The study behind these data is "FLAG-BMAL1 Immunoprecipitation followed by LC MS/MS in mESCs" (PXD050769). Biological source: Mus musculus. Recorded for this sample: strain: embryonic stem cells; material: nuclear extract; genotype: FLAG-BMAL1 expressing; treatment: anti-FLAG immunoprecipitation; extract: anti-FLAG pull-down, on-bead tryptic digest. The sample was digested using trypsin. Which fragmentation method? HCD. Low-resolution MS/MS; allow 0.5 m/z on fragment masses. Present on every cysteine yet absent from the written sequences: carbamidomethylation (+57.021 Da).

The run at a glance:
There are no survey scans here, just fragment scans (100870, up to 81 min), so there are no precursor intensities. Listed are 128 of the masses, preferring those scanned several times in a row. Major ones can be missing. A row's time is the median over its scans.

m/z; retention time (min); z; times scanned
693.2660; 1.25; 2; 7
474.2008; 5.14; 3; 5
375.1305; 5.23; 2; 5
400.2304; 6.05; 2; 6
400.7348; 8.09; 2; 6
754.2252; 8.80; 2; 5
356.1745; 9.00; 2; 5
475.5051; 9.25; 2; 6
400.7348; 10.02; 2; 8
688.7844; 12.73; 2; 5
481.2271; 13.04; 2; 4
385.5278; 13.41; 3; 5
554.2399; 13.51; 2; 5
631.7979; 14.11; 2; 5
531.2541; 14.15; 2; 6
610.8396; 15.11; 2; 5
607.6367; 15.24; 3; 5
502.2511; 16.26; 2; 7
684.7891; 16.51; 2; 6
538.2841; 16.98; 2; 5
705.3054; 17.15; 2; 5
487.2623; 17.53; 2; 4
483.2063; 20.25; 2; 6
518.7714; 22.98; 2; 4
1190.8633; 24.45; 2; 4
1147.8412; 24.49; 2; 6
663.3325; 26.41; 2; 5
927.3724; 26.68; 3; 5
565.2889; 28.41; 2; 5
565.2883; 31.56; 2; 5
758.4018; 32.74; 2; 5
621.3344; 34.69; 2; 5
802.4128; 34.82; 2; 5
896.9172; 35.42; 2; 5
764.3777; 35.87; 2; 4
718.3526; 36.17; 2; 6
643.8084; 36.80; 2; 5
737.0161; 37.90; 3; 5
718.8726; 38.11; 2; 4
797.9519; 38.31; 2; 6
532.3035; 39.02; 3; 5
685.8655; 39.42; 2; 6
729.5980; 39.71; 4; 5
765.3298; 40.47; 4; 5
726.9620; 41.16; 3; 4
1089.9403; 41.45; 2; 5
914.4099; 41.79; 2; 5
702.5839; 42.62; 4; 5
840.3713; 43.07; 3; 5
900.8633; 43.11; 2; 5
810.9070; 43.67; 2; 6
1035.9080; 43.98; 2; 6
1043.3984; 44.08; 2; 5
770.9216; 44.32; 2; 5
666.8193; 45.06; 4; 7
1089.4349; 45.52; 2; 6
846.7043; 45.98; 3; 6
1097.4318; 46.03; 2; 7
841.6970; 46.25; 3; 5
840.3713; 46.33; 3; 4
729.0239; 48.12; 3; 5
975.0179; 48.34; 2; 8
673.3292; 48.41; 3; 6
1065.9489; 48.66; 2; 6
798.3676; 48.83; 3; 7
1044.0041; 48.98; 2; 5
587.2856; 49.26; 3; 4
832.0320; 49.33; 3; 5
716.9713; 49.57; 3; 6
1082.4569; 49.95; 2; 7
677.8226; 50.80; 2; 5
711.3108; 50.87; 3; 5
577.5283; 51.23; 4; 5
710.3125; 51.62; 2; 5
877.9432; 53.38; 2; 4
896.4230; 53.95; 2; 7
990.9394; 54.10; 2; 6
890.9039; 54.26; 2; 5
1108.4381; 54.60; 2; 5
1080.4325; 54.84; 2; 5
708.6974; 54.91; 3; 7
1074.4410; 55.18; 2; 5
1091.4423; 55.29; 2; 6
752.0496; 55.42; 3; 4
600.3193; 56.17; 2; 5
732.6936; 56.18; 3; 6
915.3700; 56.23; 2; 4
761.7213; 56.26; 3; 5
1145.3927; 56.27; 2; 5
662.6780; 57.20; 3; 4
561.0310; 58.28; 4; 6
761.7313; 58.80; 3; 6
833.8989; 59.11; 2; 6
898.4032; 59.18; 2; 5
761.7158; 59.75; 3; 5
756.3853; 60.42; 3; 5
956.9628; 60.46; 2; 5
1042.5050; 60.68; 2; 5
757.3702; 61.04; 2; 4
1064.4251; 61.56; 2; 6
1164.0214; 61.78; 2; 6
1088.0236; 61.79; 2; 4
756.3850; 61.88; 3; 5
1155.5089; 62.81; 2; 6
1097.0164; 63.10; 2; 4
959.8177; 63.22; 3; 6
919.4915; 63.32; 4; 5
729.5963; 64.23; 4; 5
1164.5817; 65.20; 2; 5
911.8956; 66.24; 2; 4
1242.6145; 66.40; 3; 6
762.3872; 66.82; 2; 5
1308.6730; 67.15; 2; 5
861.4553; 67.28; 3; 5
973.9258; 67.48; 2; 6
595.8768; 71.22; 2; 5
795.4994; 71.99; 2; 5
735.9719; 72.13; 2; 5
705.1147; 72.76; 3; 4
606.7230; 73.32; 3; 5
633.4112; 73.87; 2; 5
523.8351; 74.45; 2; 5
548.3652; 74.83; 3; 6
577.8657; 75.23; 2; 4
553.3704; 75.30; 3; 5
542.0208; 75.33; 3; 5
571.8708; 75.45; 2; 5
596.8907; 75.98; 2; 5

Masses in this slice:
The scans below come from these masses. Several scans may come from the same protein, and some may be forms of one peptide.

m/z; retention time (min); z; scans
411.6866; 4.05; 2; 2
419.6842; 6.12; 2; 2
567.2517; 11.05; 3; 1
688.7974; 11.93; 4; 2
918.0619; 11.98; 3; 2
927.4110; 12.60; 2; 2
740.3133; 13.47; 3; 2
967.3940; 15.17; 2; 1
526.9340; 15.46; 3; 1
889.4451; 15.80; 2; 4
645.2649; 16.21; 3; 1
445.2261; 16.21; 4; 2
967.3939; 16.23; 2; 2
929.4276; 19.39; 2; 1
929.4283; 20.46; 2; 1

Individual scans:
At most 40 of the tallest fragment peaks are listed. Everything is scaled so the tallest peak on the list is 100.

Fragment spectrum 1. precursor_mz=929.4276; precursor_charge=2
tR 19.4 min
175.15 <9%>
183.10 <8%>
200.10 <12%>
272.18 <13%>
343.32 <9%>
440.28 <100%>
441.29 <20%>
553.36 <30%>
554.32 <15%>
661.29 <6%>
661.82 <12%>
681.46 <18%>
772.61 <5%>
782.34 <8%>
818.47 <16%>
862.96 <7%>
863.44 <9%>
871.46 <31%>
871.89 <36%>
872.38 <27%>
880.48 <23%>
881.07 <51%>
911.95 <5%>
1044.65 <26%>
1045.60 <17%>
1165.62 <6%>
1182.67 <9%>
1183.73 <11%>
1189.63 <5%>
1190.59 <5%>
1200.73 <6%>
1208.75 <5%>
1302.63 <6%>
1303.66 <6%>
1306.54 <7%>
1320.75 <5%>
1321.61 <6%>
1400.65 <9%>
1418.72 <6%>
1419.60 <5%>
Putative peptide: AQSGTDSS(ph)PEHKIPAPR (confidence 60%); else AQS(ph)GTDSSPEHKIPAPR (confidence 15%); else AQSGTDS(ph)SPEHKIPAPR (confidence 15%); else AQSGT(ph)DSSPEHKIPAPR (confidence 10%)
The site of the modification is ambiguous.
From: Serine/arginine repetitive matrix protein 2 (Srrm2, Q8BTI8)
Assignments for the first candidate:
175.15 → y1
183.10 → b2-NH3
200.10 → b2
272.18 → y2
343.32 → y3
440.28 → y4
441.29 → y4 isotope
553.36 → y5
661.29 → b13-H3PO4++
681.46 → y6
818.47 → y7
880.48 → precursor-H3PO4++
1044.65 → y9
1045.60 → y9 isotope
1200.73 → y11-H3PO4
1320.75 → b13-H3PO4
1400.65 → b13-H2O
1418.72 → b13
1419.60 → b13 isotope

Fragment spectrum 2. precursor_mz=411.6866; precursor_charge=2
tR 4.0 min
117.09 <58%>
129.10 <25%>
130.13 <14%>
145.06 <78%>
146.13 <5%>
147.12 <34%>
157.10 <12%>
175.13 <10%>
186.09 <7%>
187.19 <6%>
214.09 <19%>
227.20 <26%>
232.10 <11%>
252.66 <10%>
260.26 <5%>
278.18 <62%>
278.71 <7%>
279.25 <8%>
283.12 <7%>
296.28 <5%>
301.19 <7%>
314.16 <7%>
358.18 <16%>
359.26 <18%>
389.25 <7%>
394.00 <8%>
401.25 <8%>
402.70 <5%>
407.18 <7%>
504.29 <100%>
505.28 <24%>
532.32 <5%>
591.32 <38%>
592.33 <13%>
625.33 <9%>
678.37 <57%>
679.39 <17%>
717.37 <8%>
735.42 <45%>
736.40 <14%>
Putative peptide: SGSSPEMK (confidence 99%)
From: Serine/arginine repetitive matrix protein 2 (Srrm2, Q8BTI8)
Assignments:
117.09 → a2
129.10 → y1-H2O
145.06 → b2
147.12 → y1
214.09 → b3-H2O
232.10 → b3
252.66 → y4++
260.26 → y2-H2O
278.18 → y2
296.28 → y5++
301.19 → b4-H2O
359.26 → y7-H2O++
389.25 → y3-H2O
402.70 → precursor-H2O++
407.18 → y3
504.29 → y4
505.28 → y4 isotope
591.32 → y5
592.33 → y5 isotope
678.37 → y6
679.39 → y6 isotope
717.37 → y7-H2O
735.42 → y7
736.40 → y7 isotope

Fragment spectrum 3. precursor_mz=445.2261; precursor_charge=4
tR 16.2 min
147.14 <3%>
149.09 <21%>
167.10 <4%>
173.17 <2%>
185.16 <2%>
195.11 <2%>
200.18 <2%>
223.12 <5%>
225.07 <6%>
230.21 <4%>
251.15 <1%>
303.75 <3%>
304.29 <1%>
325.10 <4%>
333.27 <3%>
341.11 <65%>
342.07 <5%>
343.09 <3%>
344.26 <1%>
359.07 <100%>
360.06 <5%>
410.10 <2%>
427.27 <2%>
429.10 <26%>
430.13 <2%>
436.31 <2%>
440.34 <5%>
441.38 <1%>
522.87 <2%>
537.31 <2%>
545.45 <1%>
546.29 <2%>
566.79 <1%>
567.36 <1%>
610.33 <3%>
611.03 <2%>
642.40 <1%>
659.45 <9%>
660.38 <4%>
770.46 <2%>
Putative peptide: AQSGTDSSPEHKIPAPR (confidence 99%)
From: Serine/arginine repetitive matrix protein 2 (Srrm2, Q8BTI8)
Assignments:
325.10 → y3-H2O
341.11 → y6++
359.07 → b8-H2O++
427.27 → b5-H2O
440.34 → y4
441.38 → y4 isotope

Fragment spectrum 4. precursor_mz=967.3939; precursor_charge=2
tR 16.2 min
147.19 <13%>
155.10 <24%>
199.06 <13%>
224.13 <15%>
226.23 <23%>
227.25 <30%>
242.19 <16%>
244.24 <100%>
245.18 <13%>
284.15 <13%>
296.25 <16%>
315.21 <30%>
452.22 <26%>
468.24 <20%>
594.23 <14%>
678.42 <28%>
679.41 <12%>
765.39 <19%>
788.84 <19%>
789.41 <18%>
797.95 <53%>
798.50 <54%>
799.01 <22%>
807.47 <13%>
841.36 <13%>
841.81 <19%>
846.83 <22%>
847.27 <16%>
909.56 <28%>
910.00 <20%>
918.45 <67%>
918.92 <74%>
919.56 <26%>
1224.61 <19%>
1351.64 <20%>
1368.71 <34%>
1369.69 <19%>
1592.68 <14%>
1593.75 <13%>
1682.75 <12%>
Putative peptide: GPSPEGSSSSES(ph)SPEHAPK (confidence 35%); else GPSPEGSSSS(ph)ESSPEHAPK (confidence 15%); else GPSPEGSSS(ph)SESSPEHAPK (confidence 15%); else GPSPEGS(ph)SSSESSPEHAPK (confidence 10%); else another sequence or form (confidence 25%)
The site of the modification is ambiguous.
From: Serine/arginine repetitive matrix protein 2 (Srrm2, Q8BTI8), if the peptide is right
Assignments for the first candidate:
147.19 → y1
155.10 → b2
224.13 → b3-H2O
226.23 → y2-H2O
227.25 → y2-NH3
242.19 → b3
244.24 → y2
315.21 → y3
452.22 → y4
468.24 → b5
594.23 → b7-H2O
678.42 → y6
679.41 → y6 isotope
765.39 → y7
789.41 → y15-H2O++
797.95 → y16-H3PO4++
798.50 → y15++
841.36 → y17-H3PO4++
846.83 → y16++
918.45 → precursor-H3PO4++
1224.61 → y12-H3PO4
1368.71 → y14-H3PO4
1369.69 → y14-H3PO4 isotope
1592.68 → b17-H3PO4
1593.75 → b17-H3PO4 isotope

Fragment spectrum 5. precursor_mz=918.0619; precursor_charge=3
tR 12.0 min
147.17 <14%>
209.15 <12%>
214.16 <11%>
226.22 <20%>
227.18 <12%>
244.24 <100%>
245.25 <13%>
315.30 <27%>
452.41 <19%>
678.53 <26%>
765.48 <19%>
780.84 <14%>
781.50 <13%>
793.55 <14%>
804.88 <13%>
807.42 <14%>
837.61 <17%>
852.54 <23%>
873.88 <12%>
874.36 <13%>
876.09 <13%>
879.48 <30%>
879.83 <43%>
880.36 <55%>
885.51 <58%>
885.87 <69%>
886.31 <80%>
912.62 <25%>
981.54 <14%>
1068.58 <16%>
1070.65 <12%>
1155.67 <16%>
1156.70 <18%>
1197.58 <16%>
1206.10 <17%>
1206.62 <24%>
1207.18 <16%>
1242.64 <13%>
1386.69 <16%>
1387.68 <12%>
Putative peptide: SGSSSKERGPS(ph)PEGSSSSESSPEHAPK (confidence 40%); else SGS(ph)SSKERGPSPEGSSSSESSPEHAPK (confidence 15%); else SGSSS(ph)KERGPSPEGSSSSESSPEHAPK (confidence 10%); else SGSS(ph)SKERGPSPEGSSSSESSPEHAPK (confidence 10%); else another sequence or form (confidence 25%)
The site of the modification is ambiguous.
From: Serine/arginine repetitive matrix protein 2 (Srrm2, Q8BTI8), if the peptide is right
Assignments for the first candidate:
147.17 → y1
214.16 → b3-H2O
226.22 → y2-H2O
244.24 → y2
315.30 → y3
452.41 → y4
678.53 → y6
765.48 → y7
837.61 → b18-H3PO4++
852.54 → y8
885.87 → precursor-H3PO4+++
886.31 → b18++
981.54 → y9
1068.58 → y10
1155.67 → y11
1206.10 → b25-H3PO4++
1242.64 → y12
1386.69 → y14
1387.68 → y14 isotope

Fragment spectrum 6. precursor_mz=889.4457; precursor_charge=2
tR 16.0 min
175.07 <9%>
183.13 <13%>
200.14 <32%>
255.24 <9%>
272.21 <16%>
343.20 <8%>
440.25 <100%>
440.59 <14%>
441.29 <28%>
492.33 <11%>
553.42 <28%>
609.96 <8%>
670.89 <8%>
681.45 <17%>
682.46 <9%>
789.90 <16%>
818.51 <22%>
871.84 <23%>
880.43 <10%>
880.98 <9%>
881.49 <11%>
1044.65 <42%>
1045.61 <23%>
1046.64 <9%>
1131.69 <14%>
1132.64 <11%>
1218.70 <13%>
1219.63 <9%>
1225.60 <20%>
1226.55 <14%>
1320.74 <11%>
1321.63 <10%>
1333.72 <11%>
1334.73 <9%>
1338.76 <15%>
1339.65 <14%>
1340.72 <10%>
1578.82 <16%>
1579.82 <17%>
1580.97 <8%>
Putative peptide: AQSGTDSSPEHKIPAPR (confidence 99%)
From: Serine/arginine repetitive matrix protein 2 (Srrm2, Q8BTI8)
Assignments:
175.07 → y1
183.13 → b2-NH3
200.14 → b2
255.24 → y2-NH3
272.21 → y2
343.20 → y3
440.25 → y4
553.42 → y5
609.96 → y11++
681.45 → y6
682.46 → y6 isotope
789.90 → y15++
818.51 → y7
880.43 → precursor-H2O++
1044.65 → y9
1045.61 → y9 isotope
1131.69 → y10
1132.64 → y10 isotope
1218.70 → y11
1219.63 → y11 isotope
1225.60 → b12
1226.55 → b12 isotope
1320.74 → b13-H2O
1333.72 → y12
1334.73 → y12 isotope
1338.76 → b13
1339.65 → b13 isotope
1578.82 → y15
1579.82 → y15 isotope

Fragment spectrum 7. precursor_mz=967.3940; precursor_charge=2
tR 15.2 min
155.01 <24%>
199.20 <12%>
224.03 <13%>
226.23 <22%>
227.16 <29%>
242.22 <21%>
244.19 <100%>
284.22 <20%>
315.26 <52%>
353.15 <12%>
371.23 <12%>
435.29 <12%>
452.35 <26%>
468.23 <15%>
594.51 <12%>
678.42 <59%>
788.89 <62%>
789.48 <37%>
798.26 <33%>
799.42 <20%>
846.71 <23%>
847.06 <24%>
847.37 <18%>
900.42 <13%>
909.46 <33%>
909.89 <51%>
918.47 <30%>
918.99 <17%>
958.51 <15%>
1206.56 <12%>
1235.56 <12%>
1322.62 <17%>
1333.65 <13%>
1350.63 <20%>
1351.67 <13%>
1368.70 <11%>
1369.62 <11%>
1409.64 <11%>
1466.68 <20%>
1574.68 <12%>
Putative peptide: GPSPEGSSSSESS(ph)PEHAPK (confidence 75%); else GPSPEGSSSS(ph)ESSPEHAPK (confidence 5%); else GPSPEGSSSSES(ph)SPEHAPK (confidence 5%)
The site of the modification is ambiguous.
From: Serine/arginine repetitive matrix protein 2 (Srrm2, Q8BTI8)
Assignments for the first candidate:
155.01 → b2
224.03 → b3-H2O
226.23 → y2-H2O
227.16 → y2-NH3
242.22 → b3
244.19 → y2
315.26 → y3
435.29 → y4-NH3
452.35 → y4
468.23 → b5
678.42 → y6
789.48 → y15-H2O++
798.26 → y15++ or y16-H3PO4++
847.06 → y16++
918.47 → precursor-H3PO4++
958.51 → precursor-H2O++
1235.56 → y11
1322.62 → y12
1368.70 → y14-H3PO4
1369.62 → y14-H3PO4 isotope
1409.64 → y13
1466.68 → y14

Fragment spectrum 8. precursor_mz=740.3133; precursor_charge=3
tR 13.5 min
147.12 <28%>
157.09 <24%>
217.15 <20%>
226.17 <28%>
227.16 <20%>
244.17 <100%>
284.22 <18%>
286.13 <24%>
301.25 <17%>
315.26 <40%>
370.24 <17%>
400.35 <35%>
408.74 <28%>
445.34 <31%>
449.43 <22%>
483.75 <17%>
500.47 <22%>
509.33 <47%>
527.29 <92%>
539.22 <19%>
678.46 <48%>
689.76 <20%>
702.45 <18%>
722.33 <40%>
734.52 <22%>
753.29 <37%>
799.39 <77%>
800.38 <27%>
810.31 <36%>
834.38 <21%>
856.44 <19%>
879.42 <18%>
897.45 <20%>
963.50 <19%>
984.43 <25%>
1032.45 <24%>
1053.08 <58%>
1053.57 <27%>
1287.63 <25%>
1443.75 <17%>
Putative peptide: ERGPSPEGSSSSESS(ph)PEHAPK (confidence 90%); else ERGPSPEGSSSSES(ph)SPEHAPK (confidence 5%)
The site of the modification is ambiguous.
From: Serine/arginine repetitive matrix protein 2 (Srrm2, Q8BTI8)
Assignments for the first candidate:
147.12 → y1
226.17 → y2-H2O
244.17 → y2
286.13 → b2
315.26 → y3
449.43 → b9++
483.75 → b10-H2O++ or y14-H2O+++
509.33 → b5-H2O
527.29 → b5
678.46 → y6
722.33 → b15-H3PO4++
734.52 → precursor-H2O+++
753.29 → b7
810.31 → b8
834.38 → y8-H3PO4
879.42 → b9-H2O
897.45 → b9
963.50 → y9-H3PO4
984.43 → b10
1287.63 → b13

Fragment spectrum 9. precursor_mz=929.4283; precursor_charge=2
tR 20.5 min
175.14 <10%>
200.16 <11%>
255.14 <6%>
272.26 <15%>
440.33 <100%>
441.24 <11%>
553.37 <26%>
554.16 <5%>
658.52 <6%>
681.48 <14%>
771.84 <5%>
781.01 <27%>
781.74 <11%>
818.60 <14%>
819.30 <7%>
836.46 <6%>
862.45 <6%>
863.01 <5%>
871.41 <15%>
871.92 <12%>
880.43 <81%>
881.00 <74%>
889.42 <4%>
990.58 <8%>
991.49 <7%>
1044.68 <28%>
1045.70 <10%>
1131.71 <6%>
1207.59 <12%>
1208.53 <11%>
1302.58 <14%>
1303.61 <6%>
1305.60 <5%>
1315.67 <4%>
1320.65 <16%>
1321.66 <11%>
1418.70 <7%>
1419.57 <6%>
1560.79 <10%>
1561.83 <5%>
Putative peptide: AQSGTDS(ph)SPEHKIPAPR (confidence 45%); else AQSGTDSS(ph)PEHKIPAPR (confidence 25%); else AQS(ph)GTDSSPEHKIPAPR (confidence 15%); else AQSGT(ph)DSSPEHKIPAPR (confidence 10%)
The site of the modification is ambiguous.
From: Serine/arginine repetitive matrix protein 2 (Srrm2, Q8BTI8)
Assignments for the first candidate:
175.14 → y1
200.16 → b2
255.14 → y2-NH3
272.26 → y2
440.33 → y4
441.24 → y4 isotope
553.37 → y5
658.52 → y12-H3PO4++
681.48 → y6
781.01 → y15-H3PO4++
818.60 → y7
880.43 → precursor-H3PO4++
1044.68 → y9
1045.70 → y9 isotope
1131.71 → y10
1207.59 → b12-H3PO4
1208.53 → b12-H3PO4 isotope
1305.60 → b12
1315.67 → y12-H3PO4
1320.65 → b13-H3PO4
1321.66 → b13-H3PO4 isotope
1418.70 → b13
1419.57 → b13 isotope
1560.79 → y15-H3PO4
1561.83 → y15-H3PO4 isotope

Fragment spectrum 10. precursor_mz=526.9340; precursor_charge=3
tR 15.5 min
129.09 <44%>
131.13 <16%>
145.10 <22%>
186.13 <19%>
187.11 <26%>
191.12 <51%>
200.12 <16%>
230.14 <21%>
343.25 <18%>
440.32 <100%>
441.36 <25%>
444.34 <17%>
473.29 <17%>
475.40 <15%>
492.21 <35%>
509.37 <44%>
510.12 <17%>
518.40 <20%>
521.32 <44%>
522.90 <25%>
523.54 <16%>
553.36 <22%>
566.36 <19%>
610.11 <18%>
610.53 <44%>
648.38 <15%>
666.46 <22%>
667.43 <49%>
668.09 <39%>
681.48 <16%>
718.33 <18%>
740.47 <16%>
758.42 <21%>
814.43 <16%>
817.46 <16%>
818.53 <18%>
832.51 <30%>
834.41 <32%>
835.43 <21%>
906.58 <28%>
Compared with scan 6, the neutral mass is about 199.10 Da lighter. Recurring here: scan 6's y3, y4, y5, y6 and y7.
Putative peptide: SGTDSSPEHKIPAPR (confidence 99%)
From: Serine/arginine repetitive matrix protein 2 (Srrm2, Q8BTI8)
Assignments:
145.10 → b2
343.25 → y3
440.32 → y4
441.36 → y4 isotope
521.32 → precursor-H2O+++
522.90 → y9++
553.36 → y5
566.36 → y10++
610.11 → y11++ or b12-H2O++
667.43 → y12++
681.48 → y6
718.33 → y13++
818.53 → y7

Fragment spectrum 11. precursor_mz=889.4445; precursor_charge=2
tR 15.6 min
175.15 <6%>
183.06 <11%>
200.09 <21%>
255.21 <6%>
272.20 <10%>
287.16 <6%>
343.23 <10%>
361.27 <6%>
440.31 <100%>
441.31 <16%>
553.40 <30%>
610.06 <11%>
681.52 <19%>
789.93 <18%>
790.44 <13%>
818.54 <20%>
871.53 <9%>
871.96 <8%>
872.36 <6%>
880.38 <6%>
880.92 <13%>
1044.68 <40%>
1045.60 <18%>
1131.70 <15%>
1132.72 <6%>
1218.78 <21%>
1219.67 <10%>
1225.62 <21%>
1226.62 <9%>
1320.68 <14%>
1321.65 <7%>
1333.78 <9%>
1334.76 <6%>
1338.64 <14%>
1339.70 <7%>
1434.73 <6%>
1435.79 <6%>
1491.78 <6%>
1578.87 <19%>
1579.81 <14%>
The same precursor as scan 6 and at about the same time. Shared peaks include scan 6's y7, y9, y10, y11, y11++, y12, y15 and y15++.
Putative peptide: AQSGTDSSPEHKIPAPR (confidence 99%)
From: Serine/arginine repetitive matrix protein 2 (Srrm2, Q8BTI8)
Assignments:
175.15 → y1
183.06 → b2-NH3
200.09 → b2
255.21 → y2-NH3
272.20 → y2
287.16 → b3
343.23 → y3
440.31 → y4
441.31 → y4 isotope
553.40 → y5
610.06 → y11++
681.52 → y6
789.93 → y15++
818.54 → y7
880.38 → precursor-H2O++
1044.68 → y9
1045.60 → y9 isotope
1131.70 → y10
1132.72 → y10 isotope
1218.78 → y11
1219.67 → y11 isotope
1225.62 → b12
1226.62 → b12 isotope
1320.68 → b13-H2O
1333.78 → y12
1334.76 → y12 isotope
1338.64 → b13
1339.70 → b13 isotope
1434.73 → y13
1435.79 → b14
1491.78 → y14
1578.87 → y15
1579.81 → y15 isotope

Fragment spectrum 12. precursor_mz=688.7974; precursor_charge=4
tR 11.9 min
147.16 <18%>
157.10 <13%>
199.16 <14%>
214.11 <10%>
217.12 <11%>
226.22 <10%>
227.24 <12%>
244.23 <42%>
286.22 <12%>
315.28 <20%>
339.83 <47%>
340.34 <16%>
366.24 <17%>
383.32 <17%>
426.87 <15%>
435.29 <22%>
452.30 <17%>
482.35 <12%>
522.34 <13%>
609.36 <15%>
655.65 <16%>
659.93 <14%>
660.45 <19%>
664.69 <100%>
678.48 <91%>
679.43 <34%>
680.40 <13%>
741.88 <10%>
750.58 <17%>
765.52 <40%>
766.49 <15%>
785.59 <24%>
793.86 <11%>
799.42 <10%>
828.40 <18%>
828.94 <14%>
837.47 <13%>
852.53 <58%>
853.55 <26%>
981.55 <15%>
Putative peptide: SGSSSKERGPS(ph)PEGSSSSESSPEHAPK (confidence 30%); else S(ph)GSSSKERGPSPEGSSSSESSPEHAPK (confidence 15%); else SGS(ph)SSKERGPSPEGSSSSESSPEHAPK (confidence 10%); else SGSSSKERGPSPEGS(ph)SSSESSPEHAPK (confidence 10%); else another sequence or form (confidence 35%)
The site of the modification is ambiguous.
From: Serine/arginine repetitive matrix protein 2 (Srrm2, Q8BTI8), if the peptide is right
Assignments for the first candidate:
147.16 → y1
214.11 → b3-H2O
226.22 → y2-H2O
244.23 → y2
315.28 → y3
339.83 → y6++
383.32 → y7++
426.87 → y8++
435.29 → y4-NH3
452.30 → y4
660.45 → y6-H2O
664.69 → precursor-H3PO4++++
678.48 → y6
679.43 → y6 isotope
750.58 → b16-H3PO4++
765.52 → y7
766.49 → y7 isotope
793.86 → b17-H3PO4++
799.42 → b16++
852.53 → y8
853.55 → y8 isotope
981.55 → y9

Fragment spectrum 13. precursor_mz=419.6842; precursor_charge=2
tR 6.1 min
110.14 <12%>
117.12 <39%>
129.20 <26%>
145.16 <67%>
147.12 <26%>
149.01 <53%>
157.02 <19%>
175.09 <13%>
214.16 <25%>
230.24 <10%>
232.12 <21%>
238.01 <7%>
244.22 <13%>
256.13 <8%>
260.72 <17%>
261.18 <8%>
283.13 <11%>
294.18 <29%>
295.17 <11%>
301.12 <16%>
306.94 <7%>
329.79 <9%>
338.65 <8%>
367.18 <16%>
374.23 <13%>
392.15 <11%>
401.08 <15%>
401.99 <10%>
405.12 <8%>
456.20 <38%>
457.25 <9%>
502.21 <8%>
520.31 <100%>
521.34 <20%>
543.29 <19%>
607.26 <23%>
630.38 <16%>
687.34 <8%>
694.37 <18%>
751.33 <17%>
Compared with scan 2, the neutral mass is about 16.00 Da heavier. The peaks in common include that scan's b2, b3 and y1. Moved by the same mass, divided by the ion's charge: that scan's y2 to 294.18, y4 to 520.31, y4++ to 260.72, y5 to 607.26, y6 to 694.37.
Putative peptide: SGSSPEM(ox)K (confidence 99%)
From: Serine/arginine repetitive matrix protein 2 (Srrm2, Q8BTI8)
Assignments:
117.12 → a2
129.20 → y1-H2O
145.16 → b2
147.12 → y1
214.16 → b3-H2O
232.12 → b3
260.72 → y4++
294.18 → y2
301.12 → b4-H2O
405.12 → y3-H2O
502.21 → y4-H2O
520.31 → y4
521.34 → y4 isotope
607.26 → y5
694.37 → y6
751.33 → y7

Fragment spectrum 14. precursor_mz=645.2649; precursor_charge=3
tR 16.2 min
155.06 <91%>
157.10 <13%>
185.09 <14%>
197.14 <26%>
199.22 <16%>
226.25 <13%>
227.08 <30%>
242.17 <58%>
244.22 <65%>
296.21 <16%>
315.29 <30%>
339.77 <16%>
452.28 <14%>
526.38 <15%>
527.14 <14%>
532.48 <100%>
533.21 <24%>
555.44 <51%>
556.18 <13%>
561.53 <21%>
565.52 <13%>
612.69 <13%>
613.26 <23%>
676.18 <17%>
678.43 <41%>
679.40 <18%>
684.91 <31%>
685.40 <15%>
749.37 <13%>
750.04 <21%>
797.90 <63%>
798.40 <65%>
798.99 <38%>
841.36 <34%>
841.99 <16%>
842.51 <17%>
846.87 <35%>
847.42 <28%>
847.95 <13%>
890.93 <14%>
Relative to scan 8, this peptide measures about 285.15 Da lighter. The peaks in common include scan 8's y2, y3 and y6. Moved by the same mass: scan 8's b5 to 242.17 (b3 here).
Putative peptide: GPSPEGSSSSESS(ph)PEHAPK (confidence 60%); else GPSPEGSSSSES(ph)SPEHAPK (confidence 15%); else GPSPEGSSSS(ph)ESSPEHAPK (confidence 10%); else GPSPEGSSS(ph)SESSPEHAPK (confidence 5%)
The site of the modification is ambiguous.
From: Serine/arginine repetitive matrix protein 2 (Srrm2, Q8BTI8)
Assignments for the first candidate:
155.06 → b2
226.25 → y2-H2O
242.17 → b3
244.22 → y2
315.29 → y3
339.77 → y6++
452.28 → y4
678.43 → y6
679.40 → y6 isotope
684.91 → y14-H3PO4++
749.37 → y15-H3PO4++
798.40 → y15++
841.36 → y17-H3PO4++
846.87 → y16++

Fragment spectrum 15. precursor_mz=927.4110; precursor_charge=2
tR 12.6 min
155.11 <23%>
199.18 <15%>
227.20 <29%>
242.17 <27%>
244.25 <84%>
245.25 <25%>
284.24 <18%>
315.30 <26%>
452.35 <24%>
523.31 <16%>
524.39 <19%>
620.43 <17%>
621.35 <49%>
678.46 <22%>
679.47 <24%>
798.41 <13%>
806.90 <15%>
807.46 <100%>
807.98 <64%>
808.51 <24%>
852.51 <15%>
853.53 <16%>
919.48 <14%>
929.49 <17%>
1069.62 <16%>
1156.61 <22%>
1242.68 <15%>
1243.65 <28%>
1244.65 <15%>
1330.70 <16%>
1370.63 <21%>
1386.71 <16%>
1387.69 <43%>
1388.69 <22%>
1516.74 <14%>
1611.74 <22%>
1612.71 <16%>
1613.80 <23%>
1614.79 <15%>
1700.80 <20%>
Against scan 8, this peptide measures about 365.11 Da lighter. Shared peaks include that scan's y2, y3 and y6.
Putative peptide: GPSPEGSSSSESSPEHAPK (confidence 99%)
From: Serine/arginine repetitive matrix protein 2 (Srrm2, Q8BTI8)
Assignments:
155.11 → b2
227.20 → y2-NH3
242.17 → b3
244.25 → y2
315.30 → y3
452.35 → y4
621.35 → y12++
678.46 → y6
806.90 → y16++
852.51 → y8
1242.68 → y12
1386.71 → y14

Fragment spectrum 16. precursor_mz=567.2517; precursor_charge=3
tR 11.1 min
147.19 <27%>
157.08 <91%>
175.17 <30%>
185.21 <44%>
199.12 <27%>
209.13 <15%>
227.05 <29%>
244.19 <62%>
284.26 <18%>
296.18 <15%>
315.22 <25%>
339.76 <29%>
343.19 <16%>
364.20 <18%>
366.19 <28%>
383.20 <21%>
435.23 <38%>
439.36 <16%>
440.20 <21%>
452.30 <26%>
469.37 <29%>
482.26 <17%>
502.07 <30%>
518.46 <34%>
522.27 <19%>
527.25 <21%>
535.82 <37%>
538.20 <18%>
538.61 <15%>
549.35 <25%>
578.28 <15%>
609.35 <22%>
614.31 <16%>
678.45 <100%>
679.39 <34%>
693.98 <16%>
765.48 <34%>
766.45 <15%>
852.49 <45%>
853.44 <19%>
Relative to scan 15, this peptide measures about 154.07 Da lighter. Shared peaks include scan 15's y2, y3, y4, y6 and y8.
Putative peptide: SPEGSSSSESSPEHAPK (confidence 99%)
From: Serine/arginine repetitive matrix protein 2 (Srrm2, Q8BTI8)
Assignments:
147.19 → y1
157.08 → a2
185.21 → b2
244.19 → y2
296.18 → b3-H2O
315.22 → y3
339.76 → y6++
343.19 → a4
440.20 → b5-H2O
452.30 → y4
482.26 → y9-H2O++
527.25 → b6-H2O
538.61 → y16+++
578.28 → y11++
614.31 → b7-H2O
678.45 → y6
679.39 → y6 isotope
693.98 → y14++
765.48 → y7
766.45 → y7 isotope
852.49 → y8
853.44 → y8 isotope

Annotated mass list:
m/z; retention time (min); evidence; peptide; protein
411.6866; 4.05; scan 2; SGSSPEMK; Srrm2
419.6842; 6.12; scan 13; SGSSPEM(ox)K; Srrm2
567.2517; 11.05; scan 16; SPEGSSSSESSPEHAPK; Srrm2
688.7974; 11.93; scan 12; SGSSSKERGPS(ph)PEGSSSSESSPEHAPK (only a guess); Srrm2, if the peptide is right
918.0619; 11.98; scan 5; SGSSSKERGPS(ph)PEGSSSSESSPEHAPK (only a guess); Srrm2, if the peptide is right
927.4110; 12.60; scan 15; GPSPEGSSSSESSPEHAPK; Srrm2
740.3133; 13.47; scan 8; ERGPSPEGSSSSESS(ph)PEHAPK (site uncertain); Srrm2
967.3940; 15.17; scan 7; GPSPEGSSSSESS(ph)PEHAPK (site uncertain); Srrm2
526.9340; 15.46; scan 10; SGTDSSPEHKIPAPR; Srrm2
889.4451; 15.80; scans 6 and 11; AQSGTDSSPEHKIPAPR; Srrm2
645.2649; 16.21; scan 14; GPSPEGSSSSESS(ph)PEHAPK (site uncertain); Srrm2
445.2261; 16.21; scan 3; AQSGTDSSPEHKIPAPR; Srrm2
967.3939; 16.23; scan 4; GPSPEGSSSSES(ph)SPEHAPK (only a guess); Srrm2, if the peptide is right
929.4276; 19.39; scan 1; AQSGTDSS(ph)PEHKIPAPR (site uncertain); Srrm2
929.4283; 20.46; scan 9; AQSGTDS(ph)SPEHKIPAPR (site uncertain); Srrm2

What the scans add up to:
- Scans 1, 2, 3, 6, 7, 8, 9, 10, 11, 13, 14, 15 and 16: 6 peptides of Serine/arginine repetitive matrix protein 2 (Srrm2, Q8BTI8). These scans cover residues 1554-1561, 1570-1586 and 1600-1620 of its 2703 residues. Scans 4, 5 and 12 may belong here too.